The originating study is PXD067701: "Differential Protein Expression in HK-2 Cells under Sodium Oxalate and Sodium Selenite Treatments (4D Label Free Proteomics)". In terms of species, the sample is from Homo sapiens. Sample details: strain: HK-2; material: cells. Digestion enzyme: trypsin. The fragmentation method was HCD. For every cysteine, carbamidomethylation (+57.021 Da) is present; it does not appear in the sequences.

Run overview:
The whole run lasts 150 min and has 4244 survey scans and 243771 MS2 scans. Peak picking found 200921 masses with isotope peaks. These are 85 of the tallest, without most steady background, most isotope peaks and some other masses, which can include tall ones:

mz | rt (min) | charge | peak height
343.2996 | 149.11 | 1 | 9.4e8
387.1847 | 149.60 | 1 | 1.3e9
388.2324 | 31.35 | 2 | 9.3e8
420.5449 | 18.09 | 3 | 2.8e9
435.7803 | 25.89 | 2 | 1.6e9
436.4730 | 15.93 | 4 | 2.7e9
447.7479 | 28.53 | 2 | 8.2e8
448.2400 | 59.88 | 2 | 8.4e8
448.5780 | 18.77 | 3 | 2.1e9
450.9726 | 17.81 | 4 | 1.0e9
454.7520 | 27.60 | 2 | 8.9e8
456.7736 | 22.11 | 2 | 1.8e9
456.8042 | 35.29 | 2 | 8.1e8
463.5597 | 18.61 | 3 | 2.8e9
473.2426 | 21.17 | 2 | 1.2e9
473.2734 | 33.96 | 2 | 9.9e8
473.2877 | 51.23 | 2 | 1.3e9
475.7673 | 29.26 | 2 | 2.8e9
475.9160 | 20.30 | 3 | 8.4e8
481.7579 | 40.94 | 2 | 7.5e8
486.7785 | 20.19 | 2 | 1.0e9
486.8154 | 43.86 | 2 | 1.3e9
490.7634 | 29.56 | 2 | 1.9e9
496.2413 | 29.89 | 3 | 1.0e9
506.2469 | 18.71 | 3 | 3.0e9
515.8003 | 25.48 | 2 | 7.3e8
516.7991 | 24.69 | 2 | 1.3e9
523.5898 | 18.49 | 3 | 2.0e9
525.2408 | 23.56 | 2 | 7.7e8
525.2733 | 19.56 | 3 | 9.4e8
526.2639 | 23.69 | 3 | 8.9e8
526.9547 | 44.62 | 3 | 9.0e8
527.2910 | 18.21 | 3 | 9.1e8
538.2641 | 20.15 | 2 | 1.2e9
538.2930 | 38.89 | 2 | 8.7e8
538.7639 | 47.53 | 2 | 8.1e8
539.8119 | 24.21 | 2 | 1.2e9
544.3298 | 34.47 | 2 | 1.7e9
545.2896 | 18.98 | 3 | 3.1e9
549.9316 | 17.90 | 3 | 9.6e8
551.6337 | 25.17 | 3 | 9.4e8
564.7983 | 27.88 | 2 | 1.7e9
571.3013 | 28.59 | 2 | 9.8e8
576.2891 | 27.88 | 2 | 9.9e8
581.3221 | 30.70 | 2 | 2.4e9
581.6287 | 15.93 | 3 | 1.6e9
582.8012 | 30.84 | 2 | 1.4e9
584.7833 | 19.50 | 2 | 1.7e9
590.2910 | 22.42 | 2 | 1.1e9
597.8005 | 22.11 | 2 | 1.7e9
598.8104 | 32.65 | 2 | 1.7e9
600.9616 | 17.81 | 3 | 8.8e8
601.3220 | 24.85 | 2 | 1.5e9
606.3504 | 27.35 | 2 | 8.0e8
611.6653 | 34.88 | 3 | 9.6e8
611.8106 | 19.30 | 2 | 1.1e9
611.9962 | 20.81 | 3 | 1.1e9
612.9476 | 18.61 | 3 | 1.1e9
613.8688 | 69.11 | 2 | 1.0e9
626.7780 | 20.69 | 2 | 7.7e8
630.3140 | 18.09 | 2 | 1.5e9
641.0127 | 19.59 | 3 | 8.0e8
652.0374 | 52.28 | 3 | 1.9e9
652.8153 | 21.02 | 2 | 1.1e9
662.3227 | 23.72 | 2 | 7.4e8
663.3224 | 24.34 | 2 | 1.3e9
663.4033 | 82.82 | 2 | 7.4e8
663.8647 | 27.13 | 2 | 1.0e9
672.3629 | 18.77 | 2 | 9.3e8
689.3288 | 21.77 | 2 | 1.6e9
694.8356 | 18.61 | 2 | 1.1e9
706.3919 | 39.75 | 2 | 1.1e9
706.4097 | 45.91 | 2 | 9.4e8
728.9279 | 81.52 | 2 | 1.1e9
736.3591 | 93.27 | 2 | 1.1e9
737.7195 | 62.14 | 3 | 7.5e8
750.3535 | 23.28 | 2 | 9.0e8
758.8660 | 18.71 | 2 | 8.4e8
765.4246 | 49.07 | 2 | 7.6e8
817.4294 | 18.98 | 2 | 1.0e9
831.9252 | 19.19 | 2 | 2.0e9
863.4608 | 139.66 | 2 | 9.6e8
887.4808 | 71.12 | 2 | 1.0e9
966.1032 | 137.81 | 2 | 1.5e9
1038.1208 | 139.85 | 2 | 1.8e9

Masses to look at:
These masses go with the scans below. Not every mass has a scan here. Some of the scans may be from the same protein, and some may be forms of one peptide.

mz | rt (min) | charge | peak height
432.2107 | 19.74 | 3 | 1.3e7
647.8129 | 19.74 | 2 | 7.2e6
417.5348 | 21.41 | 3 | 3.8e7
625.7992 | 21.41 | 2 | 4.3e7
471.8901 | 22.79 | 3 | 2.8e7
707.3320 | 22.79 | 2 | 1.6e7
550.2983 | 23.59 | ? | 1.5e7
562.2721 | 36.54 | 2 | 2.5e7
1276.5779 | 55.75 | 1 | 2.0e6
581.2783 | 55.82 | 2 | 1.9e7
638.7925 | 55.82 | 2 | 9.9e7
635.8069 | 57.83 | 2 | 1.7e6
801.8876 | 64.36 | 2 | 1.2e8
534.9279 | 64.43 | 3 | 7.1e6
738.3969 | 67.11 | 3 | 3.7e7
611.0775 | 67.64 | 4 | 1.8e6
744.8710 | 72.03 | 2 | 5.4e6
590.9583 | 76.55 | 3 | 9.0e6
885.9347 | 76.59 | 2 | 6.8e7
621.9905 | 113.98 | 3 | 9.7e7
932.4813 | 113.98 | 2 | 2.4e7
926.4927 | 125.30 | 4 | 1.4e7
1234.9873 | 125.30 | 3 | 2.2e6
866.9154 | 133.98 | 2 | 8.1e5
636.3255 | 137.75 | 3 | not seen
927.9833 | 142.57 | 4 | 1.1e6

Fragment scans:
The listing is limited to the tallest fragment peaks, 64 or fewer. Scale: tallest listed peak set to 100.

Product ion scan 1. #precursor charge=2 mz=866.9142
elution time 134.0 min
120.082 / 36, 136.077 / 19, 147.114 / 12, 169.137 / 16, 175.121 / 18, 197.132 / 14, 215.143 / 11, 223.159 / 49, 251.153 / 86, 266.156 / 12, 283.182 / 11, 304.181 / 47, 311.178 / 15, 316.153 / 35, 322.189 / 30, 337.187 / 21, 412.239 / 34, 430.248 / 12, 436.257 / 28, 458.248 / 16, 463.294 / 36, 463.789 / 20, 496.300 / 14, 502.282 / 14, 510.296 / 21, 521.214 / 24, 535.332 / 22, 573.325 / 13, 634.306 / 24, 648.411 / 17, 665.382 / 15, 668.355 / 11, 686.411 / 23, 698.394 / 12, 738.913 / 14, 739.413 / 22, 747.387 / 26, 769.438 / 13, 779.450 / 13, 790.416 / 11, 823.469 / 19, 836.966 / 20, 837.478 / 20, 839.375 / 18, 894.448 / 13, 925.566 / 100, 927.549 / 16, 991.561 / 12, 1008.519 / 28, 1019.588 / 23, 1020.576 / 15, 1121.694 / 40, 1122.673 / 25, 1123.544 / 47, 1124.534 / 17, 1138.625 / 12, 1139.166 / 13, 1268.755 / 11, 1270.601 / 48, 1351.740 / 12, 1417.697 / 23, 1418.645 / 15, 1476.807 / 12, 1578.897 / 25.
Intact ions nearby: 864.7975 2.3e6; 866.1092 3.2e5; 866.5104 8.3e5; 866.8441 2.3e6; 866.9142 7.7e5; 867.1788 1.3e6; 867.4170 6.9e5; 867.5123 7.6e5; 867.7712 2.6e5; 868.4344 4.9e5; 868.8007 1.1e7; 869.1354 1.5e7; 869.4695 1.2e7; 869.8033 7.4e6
Possible peptides:
1. SDIFFDNFIICADR (confidence 0.99)
From: Calnexin (CANX, P27824)
Fragment ions:
120.082 imm F
175.121 y1+
316.153 b3+
521.214 y4+
634.306 y5+
747.387 y6+
839.375 b7+
894.448 y7+
1008.519 y8+
1123.544 y9+
1270.601 y10+

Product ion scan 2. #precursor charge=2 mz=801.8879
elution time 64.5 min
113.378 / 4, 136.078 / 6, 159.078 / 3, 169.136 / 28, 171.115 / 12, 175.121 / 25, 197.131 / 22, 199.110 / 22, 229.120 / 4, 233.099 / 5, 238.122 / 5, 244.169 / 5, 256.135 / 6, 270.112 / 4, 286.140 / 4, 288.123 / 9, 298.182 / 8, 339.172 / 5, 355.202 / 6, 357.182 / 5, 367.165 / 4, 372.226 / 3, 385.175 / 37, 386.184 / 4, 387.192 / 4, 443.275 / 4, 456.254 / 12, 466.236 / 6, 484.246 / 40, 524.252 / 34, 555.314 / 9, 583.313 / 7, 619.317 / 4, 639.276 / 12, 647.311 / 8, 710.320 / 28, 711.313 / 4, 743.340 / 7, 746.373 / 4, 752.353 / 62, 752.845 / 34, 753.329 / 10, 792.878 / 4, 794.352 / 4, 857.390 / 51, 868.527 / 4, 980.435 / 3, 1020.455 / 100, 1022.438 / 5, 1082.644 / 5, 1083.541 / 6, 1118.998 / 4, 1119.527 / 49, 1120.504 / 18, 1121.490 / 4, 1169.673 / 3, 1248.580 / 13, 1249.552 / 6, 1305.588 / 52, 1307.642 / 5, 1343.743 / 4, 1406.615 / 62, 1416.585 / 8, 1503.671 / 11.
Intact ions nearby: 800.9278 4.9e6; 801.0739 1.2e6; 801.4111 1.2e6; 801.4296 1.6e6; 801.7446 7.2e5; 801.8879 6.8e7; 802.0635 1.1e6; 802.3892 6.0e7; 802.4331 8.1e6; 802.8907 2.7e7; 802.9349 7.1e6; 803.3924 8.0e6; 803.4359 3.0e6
Possible peptides:
1. VPTGEVYFADSFDR (confidence 0.99)
From: Calnexin (CANX, P27824)
Fragment ions:
136.078 imm Y
159.078 internal-TG
169.136 a2+
171.115 internal-PT-CO
175.121 y1+
197.131 b2+
199.110 internal-PT
229.120 internal-EV
270.112 internal-TGE-H2O
288.123 internal-TGE
298.182 b3+
355.202 b4+
385.175 internal-PTGE
387.192 internal-TGEV
456.254 a5+
466.236 b5-H2O+
484.246 b5+
524.252 y4+
583.313 b6+
639.276 y5+
647.311 internal-PTGEVY
710.320 y6+
743.340 y13-H2O++
746.373 b7+
752.353 y13++
792.878 parent-H2O++
857.390 y7+
1020.455 y8+
1119.527 y9+
1248.580 y10+
1305.588 y11+

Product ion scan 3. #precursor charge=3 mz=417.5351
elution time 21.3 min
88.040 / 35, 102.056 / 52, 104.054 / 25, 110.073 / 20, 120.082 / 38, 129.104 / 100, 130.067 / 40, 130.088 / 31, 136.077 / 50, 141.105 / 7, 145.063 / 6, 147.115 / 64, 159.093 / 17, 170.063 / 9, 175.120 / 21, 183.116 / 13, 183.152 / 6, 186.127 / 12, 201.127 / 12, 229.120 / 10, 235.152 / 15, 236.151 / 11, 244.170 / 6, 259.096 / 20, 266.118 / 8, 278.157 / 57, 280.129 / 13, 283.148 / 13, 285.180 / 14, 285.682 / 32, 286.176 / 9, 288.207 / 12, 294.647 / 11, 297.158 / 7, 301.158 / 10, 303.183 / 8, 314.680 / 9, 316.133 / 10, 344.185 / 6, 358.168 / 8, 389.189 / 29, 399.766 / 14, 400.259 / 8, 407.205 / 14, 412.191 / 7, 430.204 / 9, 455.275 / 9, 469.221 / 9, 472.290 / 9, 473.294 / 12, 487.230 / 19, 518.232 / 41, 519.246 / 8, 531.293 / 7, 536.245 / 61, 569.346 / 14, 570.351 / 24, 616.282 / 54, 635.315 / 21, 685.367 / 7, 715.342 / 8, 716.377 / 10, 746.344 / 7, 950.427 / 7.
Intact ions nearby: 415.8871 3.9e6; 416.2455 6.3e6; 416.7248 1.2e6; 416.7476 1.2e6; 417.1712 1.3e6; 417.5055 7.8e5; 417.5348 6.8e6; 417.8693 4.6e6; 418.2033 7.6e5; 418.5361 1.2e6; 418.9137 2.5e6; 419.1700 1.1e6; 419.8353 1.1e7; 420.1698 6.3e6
Possible peptides:
1. DGKWEVEEMK (confidence 0.99)
From: Calnexin (CANX, P27824)
Fragment ions:
88.040 a1+
102.056 imm E
104.054 imm M
129.104 y1-H2O+
130.088 y1-NH3+
145.063 a2+
147.115 y1+
159.093 imm W
278.157 y2+
283.148 b3-H2O+
301.158 b3+
358.168 internal-EVE
389.189 y3-H2O+
407.205 y3+
469.221 b4-H2O+
487.230 b4+
518.232 y4-H2O+
536.245 y4+
616.282 b5+
635.315 y5+
715.342 b6+
746.344 y6-H2O+
950.427 y7+

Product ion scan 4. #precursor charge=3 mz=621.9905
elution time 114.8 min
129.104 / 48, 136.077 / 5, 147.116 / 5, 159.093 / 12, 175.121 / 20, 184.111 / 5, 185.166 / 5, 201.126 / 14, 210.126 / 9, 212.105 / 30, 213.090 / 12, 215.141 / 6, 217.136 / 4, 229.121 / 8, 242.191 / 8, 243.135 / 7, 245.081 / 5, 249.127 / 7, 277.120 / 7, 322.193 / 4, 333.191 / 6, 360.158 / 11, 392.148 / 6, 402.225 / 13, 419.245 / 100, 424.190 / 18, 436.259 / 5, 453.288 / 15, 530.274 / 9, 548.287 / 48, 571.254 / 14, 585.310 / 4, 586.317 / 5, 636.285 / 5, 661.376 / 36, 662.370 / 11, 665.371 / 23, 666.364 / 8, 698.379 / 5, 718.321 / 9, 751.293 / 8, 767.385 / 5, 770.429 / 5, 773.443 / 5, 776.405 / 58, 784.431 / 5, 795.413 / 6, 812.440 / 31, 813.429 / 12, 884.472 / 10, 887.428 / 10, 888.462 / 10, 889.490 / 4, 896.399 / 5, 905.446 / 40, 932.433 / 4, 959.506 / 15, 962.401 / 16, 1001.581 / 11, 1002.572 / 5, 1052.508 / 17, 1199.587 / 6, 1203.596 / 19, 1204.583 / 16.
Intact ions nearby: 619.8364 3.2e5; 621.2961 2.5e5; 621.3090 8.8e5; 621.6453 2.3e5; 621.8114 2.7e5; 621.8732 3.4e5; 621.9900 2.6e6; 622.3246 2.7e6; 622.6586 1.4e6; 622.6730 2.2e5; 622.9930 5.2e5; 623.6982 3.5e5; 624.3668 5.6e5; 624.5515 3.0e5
Possible peptides:
1. KIPNPDFFEDLEPFR (confidence 0.99)
From: Calnexin (CANX, P27824)
Fragment ions:
175.121 y1+
184.111 internal-PN-CO
201.126 internal-DL-CO
210.126 y3++
212.105 internal-PN
213.090 internal-PD
215.141 internal-LE-CO
229.121 internal-DL
242.191 b2+
243.135 internal-LE
245.081 internal-ED
249.127 internal-FE-CO
277.120 internal-FE
322.193 y2+
333.191 b6++
360.158 internal-PDF
392.148 internal-FED
419.245 y3+
424.190 internal-FFE
436.259 b4-NH3+
453.288 b4+
530.274 y4-H2O+
548.287 y4+
571.254 internal-PNPDF
661.376 y5+
665.371 b6+
776.405 y6+
795.413 b7-NH3+
812.440 b7+
887.428 y7-H2O+
905.446 y7+
959.506 b8+
1052.508 y8+
1199.587 y9+

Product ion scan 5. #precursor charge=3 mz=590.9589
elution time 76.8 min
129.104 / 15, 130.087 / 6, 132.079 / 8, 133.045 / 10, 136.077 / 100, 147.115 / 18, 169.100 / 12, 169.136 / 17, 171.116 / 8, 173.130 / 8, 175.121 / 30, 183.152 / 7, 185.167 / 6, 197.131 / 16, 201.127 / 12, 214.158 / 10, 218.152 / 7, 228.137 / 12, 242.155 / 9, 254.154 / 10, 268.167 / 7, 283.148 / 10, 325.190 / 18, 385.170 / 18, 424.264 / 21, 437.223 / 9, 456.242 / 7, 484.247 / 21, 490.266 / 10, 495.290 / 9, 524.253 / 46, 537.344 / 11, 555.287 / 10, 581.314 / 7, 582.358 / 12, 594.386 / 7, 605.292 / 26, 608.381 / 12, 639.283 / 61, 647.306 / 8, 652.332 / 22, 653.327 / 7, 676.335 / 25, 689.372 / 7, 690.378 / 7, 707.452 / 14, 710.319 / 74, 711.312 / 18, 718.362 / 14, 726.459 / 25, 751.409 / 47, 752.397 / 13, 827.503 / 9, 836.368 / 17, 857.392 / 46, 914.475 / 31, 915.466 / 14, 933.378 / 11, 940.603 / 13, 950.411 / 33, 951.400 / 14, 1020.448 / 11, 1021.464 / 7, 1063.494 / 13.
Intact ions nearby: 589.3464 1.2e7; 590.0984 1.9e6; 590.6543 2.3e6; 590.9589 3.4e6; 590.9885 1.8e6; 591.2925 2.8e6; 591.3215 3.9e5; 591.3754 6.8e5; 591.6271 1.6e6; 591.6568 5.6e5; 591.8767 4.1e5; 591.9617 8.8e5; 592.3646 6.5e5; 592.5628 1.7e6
Against scan 2, the neutral mass is about 168.09 Da heavier. Shared peaks include that scan's y1+, y4+, y5+, y6+, y7+ and y8+. Moved by the same mass: that scan's b5+ to 652.332 (b7+ here), b6+ to 751.409 (b8+ here), b7+ to 914.475 (b9+ here).
Possible peptides:
1. APVPTGEVYFADSFDR (confidence 0.99)
From: Calnexin (CANX, P27824)
Fragment ions:
136.077 imm Y
169.100 b2+
169.136 internal-PV-CO
175.121 y1+
197.131 internal-PV
268.167 b3+
437.223 y3+
484.247 internal-PTGEV
524.253 y4+
639.283 y5+
652.332 b7+
710.319 y6+
751.409 b8+
857.392 y7+
914.475 b9+
1020.448 y8+

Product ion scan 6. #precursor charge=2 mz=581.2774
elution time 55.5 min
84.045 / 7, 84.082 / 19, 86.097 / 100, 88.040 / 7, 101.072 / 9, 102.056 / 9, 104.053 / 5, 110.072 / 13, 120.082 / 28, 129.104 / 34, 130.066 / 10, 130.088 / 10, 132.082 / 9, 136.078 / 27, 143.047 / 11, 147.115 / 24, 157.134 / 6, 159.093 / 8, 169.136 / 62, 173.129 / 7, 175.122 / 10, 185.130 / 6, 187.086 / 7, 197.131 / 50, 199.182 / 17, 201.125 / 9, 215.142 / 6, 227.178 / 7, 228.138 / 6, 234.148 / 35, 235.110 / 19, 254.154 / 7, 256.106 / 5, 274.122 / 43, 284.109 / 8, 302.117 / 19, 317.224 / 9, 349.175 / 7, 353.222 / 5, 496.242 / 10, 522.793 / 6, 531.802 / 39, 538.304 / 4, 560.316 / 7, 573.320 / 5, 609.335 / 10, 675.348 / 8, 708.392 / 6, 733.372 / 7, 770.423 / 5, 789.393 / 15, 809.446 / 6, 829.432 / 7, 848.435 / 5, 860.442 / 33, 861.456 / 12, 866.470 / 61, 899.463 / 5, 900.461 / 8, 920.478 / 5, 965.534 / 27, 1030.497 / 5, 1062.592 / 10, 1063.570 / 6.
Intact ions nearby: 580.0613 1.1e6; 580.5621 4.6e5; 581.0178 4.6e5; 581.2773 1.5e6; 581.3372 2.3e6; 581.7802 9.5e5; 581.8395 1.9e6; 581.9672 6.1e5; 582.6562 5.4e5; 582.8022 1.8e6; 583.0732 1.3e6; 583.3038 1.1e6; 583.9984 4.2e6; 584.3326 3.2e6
Possible peptides:
1. DWANDGWGLK (confidence 0.99)
From: Calnexin (CANX, P27824)
Fragment ions:
84.082 imm K-NH3
86.097 imm L/I
88.040 a1+
129.104 y1-H2O+
130.088 y1-NH3+
147.115 y1+
159.093 imm W
274.122 a2+
284.109 b2-H2O+
302.117 b2+
317.224 y3+
560.316 y5+
675.348 y6+
789.393 y7+
860.442 y8+

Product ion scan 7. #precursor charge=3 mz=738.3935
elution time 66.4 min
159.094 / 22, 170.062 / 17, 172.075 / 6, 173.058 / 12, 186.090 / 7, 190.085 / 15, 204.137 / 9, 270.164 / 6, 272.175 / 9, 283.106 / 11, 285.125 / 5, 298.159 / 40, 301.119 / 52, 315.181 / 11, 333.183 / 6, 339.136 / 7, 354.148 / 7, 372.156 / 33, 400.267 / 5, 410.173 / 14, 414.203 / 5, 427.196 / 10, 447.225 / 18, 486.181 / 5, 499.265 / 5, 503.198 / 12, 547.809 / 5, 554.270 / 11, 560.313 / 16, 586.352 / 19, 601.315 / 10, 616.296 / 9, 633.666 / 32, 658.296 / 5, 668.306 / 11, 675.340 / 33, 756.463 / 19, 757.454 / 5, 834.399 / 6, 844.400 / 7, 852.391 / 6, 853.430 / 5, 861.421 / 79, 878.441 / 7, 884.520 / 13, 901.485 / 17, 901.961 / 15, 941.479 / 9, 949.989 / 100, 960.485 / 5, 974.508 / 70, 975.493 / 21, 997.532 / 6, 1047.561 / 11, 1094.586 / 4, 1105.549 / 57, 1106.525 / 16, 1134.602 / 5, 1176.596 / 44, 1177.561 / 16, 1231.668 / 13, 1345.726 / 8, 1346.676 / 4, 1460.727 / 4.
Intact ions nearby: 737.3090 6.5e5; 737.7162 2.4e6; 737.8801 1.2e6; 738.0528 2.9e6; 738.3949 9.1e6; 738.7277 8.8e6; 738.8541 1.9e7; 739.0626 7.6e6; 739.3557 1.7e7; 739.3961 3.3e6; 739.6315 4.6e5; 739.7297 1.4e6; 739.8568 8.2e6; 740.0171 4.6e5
Possible peptides:
1. WKPPMIDNPSYQGIWKPR (confidence 0.99)
From: Calnexin (CANX, P27824)
Fragment ions:
159.094 imm W
272.175 y2+
298.159 b2-NH3+
315.181 b2+
400.267 y3+
554.270 internal-PPMID
586.352 y4+
601.315 y15+++
633.666 y16+++
756.463 y6+
844.400 y14-NH3++
884.520 y7+
941.479 y16-NH3++
949.989 y16++
1047.561 y8+
1134.602 y9+
1231.668 y10+
1345.726 y11+
1460.727 y12+
Probable second peptide in the scan: DGQAMLWDLNEGK (2+, m/z 738.85): b2+ 173.058, y2+ 204.137, b3+ 301.119, b4+ 372.156, y4+ 447.225, b5+ 503.198, y6+ 675.340, y7+ 861.421, y9+ 1105.549

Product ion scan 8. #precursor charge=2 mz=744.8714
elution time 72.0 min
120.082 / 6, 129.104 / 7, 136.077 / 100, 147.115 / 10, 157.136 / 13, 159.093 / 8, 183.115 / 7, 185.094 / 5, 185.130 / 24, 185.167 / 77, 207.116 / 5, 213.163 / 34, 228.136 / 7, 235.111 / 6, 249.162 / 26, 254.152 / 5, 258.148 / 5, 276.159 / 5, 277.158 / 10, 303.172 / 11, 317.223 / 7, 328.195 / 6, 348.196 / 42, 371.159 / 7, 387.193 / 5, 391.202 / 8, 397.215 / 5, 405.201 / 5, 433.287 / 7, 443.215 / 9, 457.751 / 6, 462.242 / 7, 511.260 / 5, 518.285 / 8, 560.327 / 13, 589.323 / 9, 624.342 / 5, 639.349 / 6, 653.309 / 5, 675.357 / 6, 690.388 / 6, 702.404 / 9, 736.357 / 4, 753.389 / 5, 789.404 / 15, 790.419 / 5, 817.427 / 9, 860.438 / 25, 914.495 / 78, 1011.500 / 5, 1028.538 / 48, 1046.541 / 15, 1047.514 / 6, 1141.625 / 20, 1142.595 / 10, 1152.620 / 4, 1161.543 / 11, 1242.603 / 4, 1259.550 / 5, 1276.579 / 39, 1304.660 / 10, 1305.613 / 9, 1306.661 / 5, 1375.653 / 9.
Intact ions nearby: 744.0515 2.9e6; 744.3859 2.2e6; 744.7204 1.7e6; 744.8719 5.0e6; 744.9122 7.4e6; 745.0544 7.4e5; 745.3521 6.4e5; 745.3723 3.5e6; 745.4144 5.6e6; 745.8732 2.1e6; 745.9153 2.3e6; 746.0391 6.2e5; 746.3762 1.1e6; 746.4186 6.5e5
Relative to scan 6, this peptide measures about 327.19 Da heavier. Shared peaks include scan 6's y1+, y3+, y5+, y6+, y7+ and y8+.
Possible peptides:
1. IVDDWANDGWGLK (confidence 0.99)
From: Calnexin (CANX, P27824)
Fragment ions:
129.104 y1-H2O+
147.115 y1+
159.093 imm W
185.167 a2+
213.163 b2+
317.223 y3+
328.195 b3+
443.215 b4+
560.327 y5+
675.357 y6+
736.357 parent-NH3++
789.404 y7+
860.438 y8+
1161.543 y10+
1259.550 y11-NH3+
1276.579 y11+
1375.653 y12+
Probable second peptide in the scan: LAYINPDLALEEK (2+, m/z 744.91): b2+ 185.130, y2+ 276.159, b3+ 348.196, y3+ 405.201, y8+ 914.495, y9+ 1028.538, y10+ 1141.625

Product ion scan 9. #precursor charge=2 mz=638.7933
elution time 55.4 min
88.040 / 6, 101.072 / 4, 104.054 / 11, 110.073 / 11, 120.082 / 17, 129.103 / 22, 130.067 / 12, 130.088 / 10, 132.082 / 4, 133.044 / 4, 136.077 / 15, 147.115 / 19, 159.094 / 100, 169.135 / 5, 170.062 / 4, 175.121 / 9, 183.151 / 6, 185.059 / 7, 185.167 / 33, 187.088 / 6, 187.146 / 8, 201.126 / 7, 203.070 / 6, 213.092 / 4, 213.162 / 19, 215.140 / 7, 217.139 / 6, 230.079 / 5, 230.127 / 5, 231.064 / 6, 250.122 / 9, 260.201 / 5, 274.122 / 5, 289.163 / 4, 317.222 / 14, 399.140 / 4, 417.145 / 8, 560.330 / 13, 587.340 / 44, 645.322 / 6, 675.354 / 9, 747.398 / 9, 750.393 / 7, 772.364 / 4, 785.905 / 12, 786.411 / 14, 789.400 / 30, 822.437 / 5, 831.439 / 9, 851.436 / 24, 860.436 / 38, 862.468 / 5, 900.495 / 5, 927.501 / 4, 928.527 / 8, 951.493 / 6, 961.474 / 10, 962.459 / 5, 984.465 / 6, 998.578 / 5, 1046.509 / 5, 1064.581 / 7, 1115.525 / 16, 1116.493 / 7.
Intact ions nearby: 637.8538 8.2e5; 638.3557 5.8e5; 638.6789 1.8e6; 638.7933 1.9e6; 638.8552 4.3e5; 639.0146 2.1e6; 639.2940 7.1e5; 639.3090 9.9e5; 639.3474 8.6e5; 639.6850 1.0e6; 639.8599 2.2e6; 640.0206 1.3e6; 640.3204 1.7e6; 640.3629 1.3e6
Relative to scan 6, this peptide measures about 115.03 Da heavier. The two peak together, so the shorter may have broken off the longer in the ion source. Shared peaks include scan 6's y1+, y3+, y5+, y6+, y7+ and y8+. Moved by the same mass: scan 6's b2+ to 417.145 (b3+ here).
Possible peptides:
1. DDWANDGWGLK (confidence 0.99)
From: Calnexin (CANX, P27824)
Fragment ions:
88.040 a1+
129.103 y1-H2O+
130.088 y1-NH3+
147.115 y1+
159.094 imm W
203.070 a2+
231.064 b2+
260.201 y2+
317.222 y3+
417.145 b3+
560.330 y5+
675.354 y6+
789.400 y7+
860.436 y8+
1046.509 y9+

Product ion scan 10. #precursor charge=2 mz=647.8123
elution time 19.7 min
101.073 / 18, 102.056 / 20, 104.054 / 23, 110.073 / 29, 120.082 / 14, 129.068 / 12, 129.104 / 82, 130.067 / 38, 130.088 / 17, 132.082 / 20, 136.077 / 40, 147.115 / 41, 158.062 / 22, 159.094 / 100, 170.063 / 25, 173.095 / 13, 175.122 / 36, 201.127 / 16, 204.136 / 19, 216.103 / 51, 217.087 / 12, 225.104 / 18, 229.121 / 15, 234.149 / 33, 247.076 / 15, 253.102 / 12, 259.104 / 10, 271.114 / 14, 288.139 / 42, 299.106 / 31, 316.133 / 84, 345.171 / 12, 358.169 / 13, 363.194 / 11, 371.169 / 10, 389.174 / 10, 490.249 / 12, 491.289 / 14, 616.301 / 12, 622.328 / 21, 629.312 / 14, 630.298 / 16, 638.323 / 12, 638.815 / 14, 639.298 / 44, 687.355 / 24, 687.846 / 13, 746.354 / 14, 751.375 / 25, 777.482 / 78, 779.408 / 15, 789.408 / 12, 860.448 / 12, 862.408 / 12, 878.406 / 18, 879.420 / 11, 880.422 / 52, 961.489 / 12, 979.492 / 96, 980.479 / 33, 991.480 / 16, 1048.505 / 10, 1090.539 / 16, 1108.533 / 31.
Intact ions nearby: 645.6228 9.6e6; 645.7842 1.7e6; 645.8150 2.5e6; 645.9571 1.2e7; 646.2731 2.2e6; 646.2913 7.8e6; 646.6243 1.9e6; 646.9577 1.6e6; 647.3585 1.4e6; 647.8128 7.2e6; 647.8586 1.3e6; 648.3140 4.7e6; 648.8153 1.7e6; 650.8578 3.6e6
Possible peptides:
1. WEVEEMKESK (confidence 0.99)
From: Calnexin (CANX, P27824)
Fragment ions:
102.056 imm E
104.054 imm M
129.104 y1-H2O+
130.088 y1-NH3+
147.115 y1+
159.094 imm W
201.127 internal-EV-CO
217.087 internal-ES
229.121 internal-EV
234.149 y2+
288.139 a2+
316.133 b2+
363.194 y3+
490.249 y8++
491.289 y4+
622.328 y5+
638.815 parent-H2O++
639.298 parent-NH3++
751.375 y6+
862.408 y7-H2O+
880.422 y7+
961.489 y8-H2O+
979.492 y8+
1108.533 y9+

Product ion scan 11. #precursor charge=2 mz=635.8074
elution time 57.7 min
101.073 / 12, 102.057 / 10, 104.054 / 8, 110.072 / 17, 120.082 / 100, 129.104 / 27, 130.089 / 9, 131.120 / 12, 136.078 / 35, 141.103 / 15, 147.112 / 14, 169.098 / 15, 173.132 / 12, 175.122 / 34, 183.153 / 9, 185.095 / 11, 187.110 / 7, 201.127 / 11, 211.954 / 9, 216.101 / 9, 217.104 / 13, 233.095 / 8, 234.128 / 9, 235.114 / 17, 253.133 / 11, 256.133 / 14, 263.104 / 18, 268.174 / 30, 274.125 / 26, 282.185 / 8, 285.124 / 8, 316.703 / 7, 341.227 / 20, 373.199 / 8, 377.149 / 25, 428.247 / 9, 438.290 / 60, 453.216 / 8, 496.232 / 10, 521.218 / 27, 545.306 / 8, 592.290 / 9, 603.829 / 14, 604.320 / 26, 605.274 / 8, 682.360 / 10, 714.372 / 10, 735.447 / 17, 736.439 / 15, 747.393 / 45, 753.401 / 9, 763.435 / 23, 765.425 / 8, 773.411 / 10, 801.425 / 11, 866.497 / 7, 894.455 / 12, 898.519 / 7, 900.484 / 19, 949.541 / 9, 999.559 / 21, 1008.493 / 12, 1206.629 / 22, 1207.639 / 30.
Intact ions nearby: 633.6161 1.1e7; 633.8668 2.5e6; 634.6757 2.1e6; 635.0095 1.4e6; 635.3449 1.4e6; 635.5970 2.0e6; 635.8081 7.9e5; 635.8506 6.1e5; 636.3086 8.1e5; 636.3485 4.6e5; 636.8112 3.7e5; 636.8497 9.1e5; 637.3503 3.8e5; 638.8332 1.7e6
Against scan 1, the neutral mass is about 462.21 Da lighter. Shared peaks include that scan's y1+, y4+, y6+ and y7+.
Possible peptides:
1. FDNFIICADR (confidence 0.99)
From: Calnexin (CANX, P27824)
Fragment ions:
120.082 imm F
175.122 y1+
235.114 a2+
263.104 b2+
377.149 b3+
521.218 y4+
747.393 y6+
894.455 y7+
1008.493 y8+

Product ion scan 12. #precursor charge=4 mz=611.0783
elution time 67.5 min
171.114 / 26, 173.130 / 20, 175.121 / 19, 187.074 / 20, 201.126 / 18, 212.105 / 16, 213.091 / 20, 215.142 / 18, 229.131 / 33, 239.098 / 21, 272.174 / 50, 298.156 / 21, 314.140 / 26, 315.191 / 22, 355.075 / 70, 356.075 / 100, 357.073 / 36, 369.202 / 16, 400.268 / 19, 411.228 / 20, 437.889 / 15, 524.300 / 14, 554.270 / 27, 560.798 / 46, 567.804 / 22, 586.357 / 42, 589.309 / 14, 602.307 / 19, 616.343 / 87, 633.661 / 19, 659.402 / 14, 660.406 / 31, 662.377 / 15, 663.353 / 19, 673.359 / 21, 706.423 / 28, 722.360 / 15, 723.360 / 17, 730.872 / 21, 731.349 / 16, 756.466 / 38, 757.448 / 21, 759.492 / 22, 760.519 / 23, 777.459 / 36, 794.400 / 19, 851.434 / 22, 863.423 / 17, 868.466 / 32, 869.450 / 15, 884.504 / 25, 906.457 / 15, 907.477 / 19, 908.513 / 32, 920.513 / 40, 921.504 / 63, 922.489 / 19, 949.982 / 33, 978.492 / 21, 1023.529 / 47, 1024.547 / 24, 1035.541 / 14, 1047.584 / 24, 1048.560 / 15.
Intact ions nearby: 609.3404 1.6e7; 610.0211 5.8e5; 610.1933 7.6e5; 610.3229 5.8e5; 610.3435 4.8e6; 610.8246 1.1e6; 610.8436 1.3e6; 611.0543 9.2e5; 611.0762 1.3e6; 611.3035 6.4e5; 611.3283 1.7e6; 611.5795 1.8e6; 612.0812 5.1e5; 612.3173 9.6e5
Against scan 7, this peptide measures about 228.13 Da heavier. The peaks in common include scan 7's y2+, y3+, y4+, y6+, y7+, y8+, y16++ and y16+++.
Possible peptides:
1. GK(carb)WKPPMIDNPSYQGIWKPR (confidence 0.75)
2. (carb)-GKWKPPMIDNPSYQGIWKPR (confidence 0.10)
From: Calnexin (CANX, P27824)
Fragment ions under the best match:
175.121 y1+
212.105 b2-NH3+
229.131 b2+
272.174 y2+
369.202 b6++
400.268 y3+
411.228 y10+++
524.300 y8++
554.270 internal-PPMID
567.804 y9++
586.357 y4+
616.343 y10++
633.661 y16+++
673.359 y11++
722.360 y12-NH3++
730.872 y12++
756.466 y6+
851.434 b7-NH3+
863.423 b15-NH3++
868.466 b7+
884.504 y7+
949.982 y16++
1047.584 y8+

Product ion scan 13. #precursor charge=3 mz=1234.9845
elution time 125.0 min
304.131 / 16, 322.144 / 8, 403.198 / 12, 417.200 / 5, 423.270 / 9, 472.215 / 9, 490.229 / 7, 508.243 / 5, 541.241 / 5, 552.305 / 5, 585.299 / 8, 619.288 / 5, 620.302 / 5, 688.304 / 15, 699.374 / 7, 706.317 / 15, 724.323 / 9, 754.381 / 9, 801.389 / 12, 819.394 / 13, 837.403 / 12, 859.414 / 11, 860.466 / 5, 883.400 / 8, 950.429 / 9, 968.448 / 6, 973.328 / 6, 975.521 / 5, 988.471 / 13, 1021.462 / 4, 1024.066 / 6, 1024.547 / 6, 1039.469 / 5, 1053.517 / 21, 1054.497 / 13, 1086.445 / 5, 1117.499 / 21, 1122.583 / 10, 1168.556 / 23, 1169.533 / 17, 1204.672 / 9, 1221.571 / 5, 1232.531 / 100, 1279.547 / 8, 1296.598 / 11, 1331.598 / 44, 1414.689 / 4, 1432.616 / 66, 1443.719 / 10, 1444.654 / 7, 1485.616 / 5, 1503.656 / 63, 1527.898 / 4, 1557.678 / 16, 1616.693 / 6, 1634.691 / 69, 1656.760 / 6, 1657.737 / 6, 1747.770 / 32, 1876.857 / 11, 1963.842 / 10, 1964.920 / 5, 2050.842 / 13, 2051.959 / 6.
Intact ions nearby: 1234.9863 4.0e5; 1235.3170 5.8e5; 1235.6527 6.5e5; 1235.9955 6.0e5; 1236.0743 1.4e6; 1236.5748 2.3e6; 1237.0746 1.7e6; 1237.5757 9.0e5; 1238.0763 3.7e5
Possible peptides:
1. LNKPFLFDTKPLIVQYEVNFQN(deam)GIECGGAYVK (confidence 0.85)
From: Calnexin (CANX, P27824)
Fragment ions:
490.229 y9-NH3++
883.400 y8+
975.521 b8+
1024.066 b17++
1053.517 y10+
1204.672 b10+
1279.547 y12-NH3+
1296.598 y12+
1527.898 b13+
1557.678 y14+
1656.760 y15+

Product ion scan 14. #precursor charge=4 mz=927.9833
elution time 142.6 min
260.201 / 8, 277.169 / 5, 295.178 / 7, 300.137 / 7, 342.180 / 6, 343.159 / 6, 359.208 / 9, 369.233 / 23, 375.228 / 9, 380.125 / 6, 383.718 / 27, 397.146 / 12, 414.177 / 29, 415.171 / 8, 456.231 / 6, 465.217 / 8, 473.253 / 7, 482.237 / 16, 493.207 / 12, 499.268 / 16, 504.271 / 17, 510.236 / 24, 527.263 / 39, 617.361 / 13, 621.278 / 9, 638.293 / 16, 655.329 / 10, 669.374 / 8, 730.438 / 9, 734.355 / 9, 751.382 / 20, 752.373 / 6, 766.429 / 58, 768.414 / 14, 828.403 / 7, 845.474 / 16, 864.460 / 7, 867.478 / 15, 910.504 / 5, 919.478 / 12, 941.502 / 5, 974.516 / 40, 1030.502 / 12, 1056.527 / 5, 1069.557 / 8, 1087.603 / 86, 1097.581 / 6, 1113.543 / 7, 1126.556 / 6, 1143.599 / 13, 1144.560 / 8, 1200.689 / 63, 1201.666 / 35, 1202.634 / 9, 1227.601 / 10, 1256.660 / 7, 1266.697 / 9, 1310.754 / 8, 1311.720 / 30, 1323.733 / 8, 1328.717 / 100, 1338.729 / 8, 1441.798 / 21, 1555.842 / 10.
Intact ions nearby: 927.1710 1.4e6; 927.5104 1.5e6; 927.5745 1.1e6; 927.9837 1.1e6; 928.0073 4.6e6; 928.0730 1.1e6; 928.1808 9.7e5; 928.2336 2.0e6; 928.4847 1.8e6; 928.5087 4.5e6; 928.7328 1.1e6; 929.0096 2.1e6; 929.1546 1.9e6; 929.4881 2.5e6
Possible peptides:
1. ILNPDNSFEILVDQSVVNSGNLLNDMTPPVNPSR (confidence 0.90)
From: Calnexin (CANX, P27824)
Fragment ions:
342.180 y3-NH3+
359.208 y3+
383.718 y7++
456.231 y4-NH3+
473.253 y4+
669.374 y6+
766.429 y7+
867.478 y8+
1030.502 b9+
1113.543 y10+
1126.556 b10-NH3+
1227.601 y11+
1256.660 b11+

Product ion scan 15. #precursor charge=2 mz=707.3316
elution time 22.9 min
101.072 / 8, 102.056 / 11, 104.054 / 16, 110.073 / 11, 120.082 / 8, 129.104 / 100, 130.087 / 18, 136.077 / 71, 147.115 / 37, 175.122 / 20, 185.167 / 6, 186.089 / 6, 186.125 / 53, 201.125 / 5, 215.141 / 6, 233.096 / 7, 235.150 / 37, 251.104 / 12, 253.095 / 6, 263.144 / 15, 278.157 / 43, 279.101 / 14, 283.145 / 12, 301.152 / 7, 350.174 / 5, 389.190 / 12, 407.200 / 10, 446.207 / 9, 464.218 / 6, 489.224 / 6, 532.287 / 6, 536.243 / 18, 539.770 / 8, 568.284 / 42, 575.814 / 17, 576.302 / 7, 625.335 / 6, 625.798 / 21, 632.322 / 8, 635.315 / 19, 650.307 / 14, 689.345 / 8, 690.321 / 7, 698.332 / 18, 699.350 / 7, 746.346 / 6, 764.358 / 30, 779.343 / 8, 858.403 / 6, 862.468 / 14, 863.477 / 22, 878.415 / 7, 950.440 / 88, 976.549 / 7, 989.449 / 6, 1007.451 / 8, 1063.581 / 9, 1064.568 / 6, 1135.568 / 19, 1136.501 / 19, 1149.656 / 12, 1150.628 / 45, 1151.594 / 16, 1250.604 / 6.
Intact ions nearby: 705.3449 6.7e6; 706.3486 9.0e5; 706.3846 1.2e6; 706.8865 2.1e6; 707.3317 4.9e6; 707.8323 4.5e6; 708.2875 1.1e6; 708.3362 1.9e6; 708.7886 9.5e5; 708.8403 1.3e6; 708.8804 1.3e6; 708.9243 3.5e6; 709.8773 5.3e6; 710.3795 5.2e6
Compared with scan 3, this peptide measures about 163.07 Da heavier. Shared peaks include scan 3's y1+, y2+, y3+, y4+, y5+ and y7+. Shifted by that mass: scan 3's b3+ to 464.218 (b4+ here), b4+ to 650.307 (b5+ here), b5+ to 779.343 (b6+ here), b6+ to 878.415 (b7+ here).
Possible peptides:
1. YDGKWEVEEMK (confidence 0.99)
From: Calnexin (CANX, P27824)
Fragment ions:
102.056 imm E
104.054 imm M
129.104 y1-H2O+
130.087 y1-NH3+
136.077 imm Y
147.115 y1+
186.125 internal-GK
251.104 a2+
278.157 y2+
279.101 b2+
301.152 internal-DGK
389.190 y3-H2O+
407.200 y3+
446.207 b4-H2O+
464.218 b4+
536.243 y4+
539.770 y8++
568.284 y9++
625.798 y10++
635.315 y5+
650.307 b5+
698.332 parent-H2O++
746.346 y6-H2O+
764.358 y6+
779.343 b6+
878.415 b7+
950.440 y7+
989.449 b8-H2O+
1007.451 b8+
1135.568 y9+
1136.501 b9+

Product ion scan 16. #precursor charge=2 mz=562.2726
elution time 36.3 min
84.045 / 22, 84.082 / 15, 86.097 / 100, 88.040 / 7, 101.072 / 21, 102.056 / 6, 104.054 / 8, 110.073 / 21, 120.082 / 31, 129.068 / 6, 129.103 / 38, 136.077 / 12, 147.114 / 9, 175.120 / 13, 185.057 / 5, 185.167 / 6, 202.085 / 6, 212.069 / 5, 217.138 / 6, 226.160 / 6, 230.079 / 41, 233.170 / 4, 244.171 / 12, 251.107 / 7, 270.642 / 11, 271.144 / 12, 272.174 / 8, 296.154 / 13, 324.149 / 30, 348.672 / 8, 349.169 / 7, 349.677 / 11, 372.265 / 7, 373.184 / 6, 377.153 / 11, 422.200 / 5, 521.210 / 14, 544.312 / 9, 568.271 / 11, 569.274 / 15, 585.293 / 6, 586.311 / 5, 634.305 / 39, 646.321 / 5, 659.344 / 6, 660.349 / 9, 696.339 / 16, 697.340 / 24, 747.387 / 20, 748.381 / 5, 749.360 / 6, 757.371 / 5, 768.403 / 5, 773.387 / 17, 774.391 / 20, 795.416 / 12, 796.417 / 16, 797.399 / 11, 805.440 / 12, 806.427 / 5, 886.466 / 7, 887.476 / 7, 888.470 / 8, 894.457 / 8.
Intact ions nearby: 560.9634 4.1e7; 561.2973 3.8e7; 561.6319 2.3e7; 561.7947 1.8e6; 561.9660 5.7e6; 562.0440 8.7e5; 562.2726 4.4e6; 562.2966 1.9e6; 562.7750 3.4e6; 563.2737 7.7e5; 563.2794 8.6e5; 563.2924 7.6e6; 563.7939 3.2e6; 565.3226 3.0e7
Against scan 11, this peptide measures about 147.07 Da lighter. The peaks in common include scan 11's y1+, y6+ and y7+. Shifted by that mass: that scan's b3+ to 230.079 (b2+ here).
Possible peptides:
1. DNFIICADR (confidence 0.99)
From: Calnexin (CANX, P27824)
Fragment ions:
86.097 imm L/I
88.040 a1+
120.082 imm F
175.120 y1+
202.085 a2+
212.069 b2-H2O+
230.079 b2+
377.153 b3+
634.305 y5+
747.387 y6+
894.457 y7+

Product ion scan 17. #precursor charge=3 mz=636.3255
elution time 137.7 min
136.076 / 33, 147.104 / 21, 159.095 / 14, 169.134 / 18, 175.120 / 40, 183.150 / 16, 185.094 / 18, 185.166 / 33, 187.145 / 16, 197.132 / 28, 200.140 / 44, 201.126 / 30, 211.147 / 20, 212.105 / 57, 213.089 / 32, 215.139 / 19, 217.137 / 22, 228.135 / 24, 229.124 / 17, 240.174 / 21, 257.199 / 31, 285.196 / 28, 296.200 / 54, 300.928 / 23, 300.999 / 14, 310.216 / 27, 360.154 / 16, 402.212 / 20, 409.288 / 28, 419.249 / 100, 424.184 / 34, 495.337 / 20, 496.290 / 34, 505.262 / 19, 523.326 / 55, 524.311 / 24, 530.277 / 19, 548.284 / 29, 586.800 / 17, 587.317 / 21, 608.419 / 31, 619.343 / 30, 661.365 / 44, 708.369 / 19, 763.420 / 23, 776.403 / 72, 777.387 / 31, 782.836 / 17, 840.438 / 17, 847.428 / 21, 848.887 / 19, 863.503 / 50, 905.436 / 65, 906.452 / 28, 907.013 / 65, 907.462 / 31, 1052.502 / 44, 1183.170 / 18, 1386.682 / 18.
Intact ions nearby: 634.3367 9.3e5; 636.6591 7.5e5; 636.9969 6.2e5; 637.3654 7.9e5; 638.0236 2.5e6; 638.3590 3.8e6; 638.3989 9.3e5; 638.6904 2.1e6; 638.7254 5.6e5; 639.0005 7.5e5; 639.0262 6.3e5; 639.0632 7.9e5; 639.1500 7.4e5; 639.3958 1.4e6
Relative to scan 4, the neutral mass is about 43.01 Da heavier. The peaks in common include scan 4's y1+, y4+, y5+, y6+, y7+ and y8+. Moved by the same mass: that scan's b2+ to 285.196, b4+ to 496.290, b6+ to 708.369.
Possible peptides:
1. K(carb)IPNPDFFEDLEPFR (confidence 0.75)
2. (carb)-KIPNPDFFEDLEPFR (confidence 0.15)
From: Calnexin (CANX, P27824)
Fragment ions under the best match:
175.120 y1+
257.199 a2+
285.196 b2+
360.154 internal-PDF
402.212 y3-NH3+
424.184 internal-FFE
496.290 b4+
530.277 y4-H2O+
548.284 y4+
661.365 y5+
708.369 b6+
776.403 y6+
905.436 y7+
1052.502 y8+

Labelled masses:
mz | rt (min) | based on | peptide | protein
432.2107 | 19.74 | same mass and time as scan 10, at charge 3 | WEVEEMKESK | CANX
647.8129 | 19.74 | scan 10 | WEVEEMKESK | CANX
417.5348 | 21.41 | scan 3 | DGKWEVEEMK | CANX
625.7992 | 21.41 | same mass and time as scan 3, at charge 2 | DGKWEVEEMK | CANX
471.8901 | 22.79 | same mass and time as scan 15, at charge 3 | YDGKWEVEEMK | CANX
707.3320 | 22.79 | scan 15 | YDGKWEVEEMK | CANX
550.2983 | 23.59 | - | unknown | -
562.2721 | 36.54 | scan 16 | DNFIICADR | CANX
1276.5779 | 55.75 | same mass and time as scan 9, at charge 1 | DDWANDGWGLK | CANX
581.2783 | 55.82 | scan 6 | DWANDGWGLK | CANX
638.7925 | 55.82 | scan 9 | DDWANDGWGLK | CANX
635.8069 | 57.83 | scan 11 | FDNFIICADR | CANX
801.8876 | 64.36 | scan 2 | VPTGEVYFADSFDR | CANX
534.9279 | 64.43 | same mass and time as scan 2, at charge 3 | VPTGEVYFADSFDR | CANX
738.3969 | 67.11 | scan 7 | WKPPMIDNPSYQGIWKPR | CANX
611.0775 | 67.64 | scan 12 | GK(carb)WKPPMIDNPSYQGIWKPR (site uncertain) | CANX
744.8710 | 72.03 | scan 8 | IVDDWANDGWGLK | CANX
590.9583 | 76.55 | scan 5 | APVPTGEVYFADSFDR | CANX
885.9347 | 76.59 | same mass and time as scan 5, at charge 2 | APVPTGEVYFADSFDR | CANX
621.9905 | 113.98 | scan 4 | KIPNPDFFEDLEPFR | CANX
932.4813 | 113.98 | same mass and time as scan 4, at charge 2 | KIPNPDFFEDLEPFR | CANX
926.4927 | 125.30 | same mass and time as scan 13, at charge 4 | LNKPFLFDTKPLIVQYEVNFQN(deam)GIECGGAYVK | CANX
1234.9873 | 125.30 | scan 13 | LNKPFLFDTKPLIVQYEVNFQN(deam)GIECGGAYVK | CANX
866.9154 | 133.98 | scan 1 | SDIFFDNFIICADR | CANX
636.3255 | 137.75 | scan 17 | K(carb)IPNPDFFEDLEPFR (site uncertain) | CANX
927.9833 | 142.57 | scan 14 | ILNPDNSFEILVDQSVVNSGNLLNDMTPPVNPSR | CANX

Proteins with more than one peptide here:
- Scans 1, 2, 3, 4, 5, 6, 7, 8, 9, 10, 11, 12, 13, 14, 15, 16 and 17: 16 peptides of Calnexin (CANX, P27824). These scans cover residues 62-77, 100-113, 135-166, 241-274, 381-415, 431-444 and 446-458 of its 592 residues.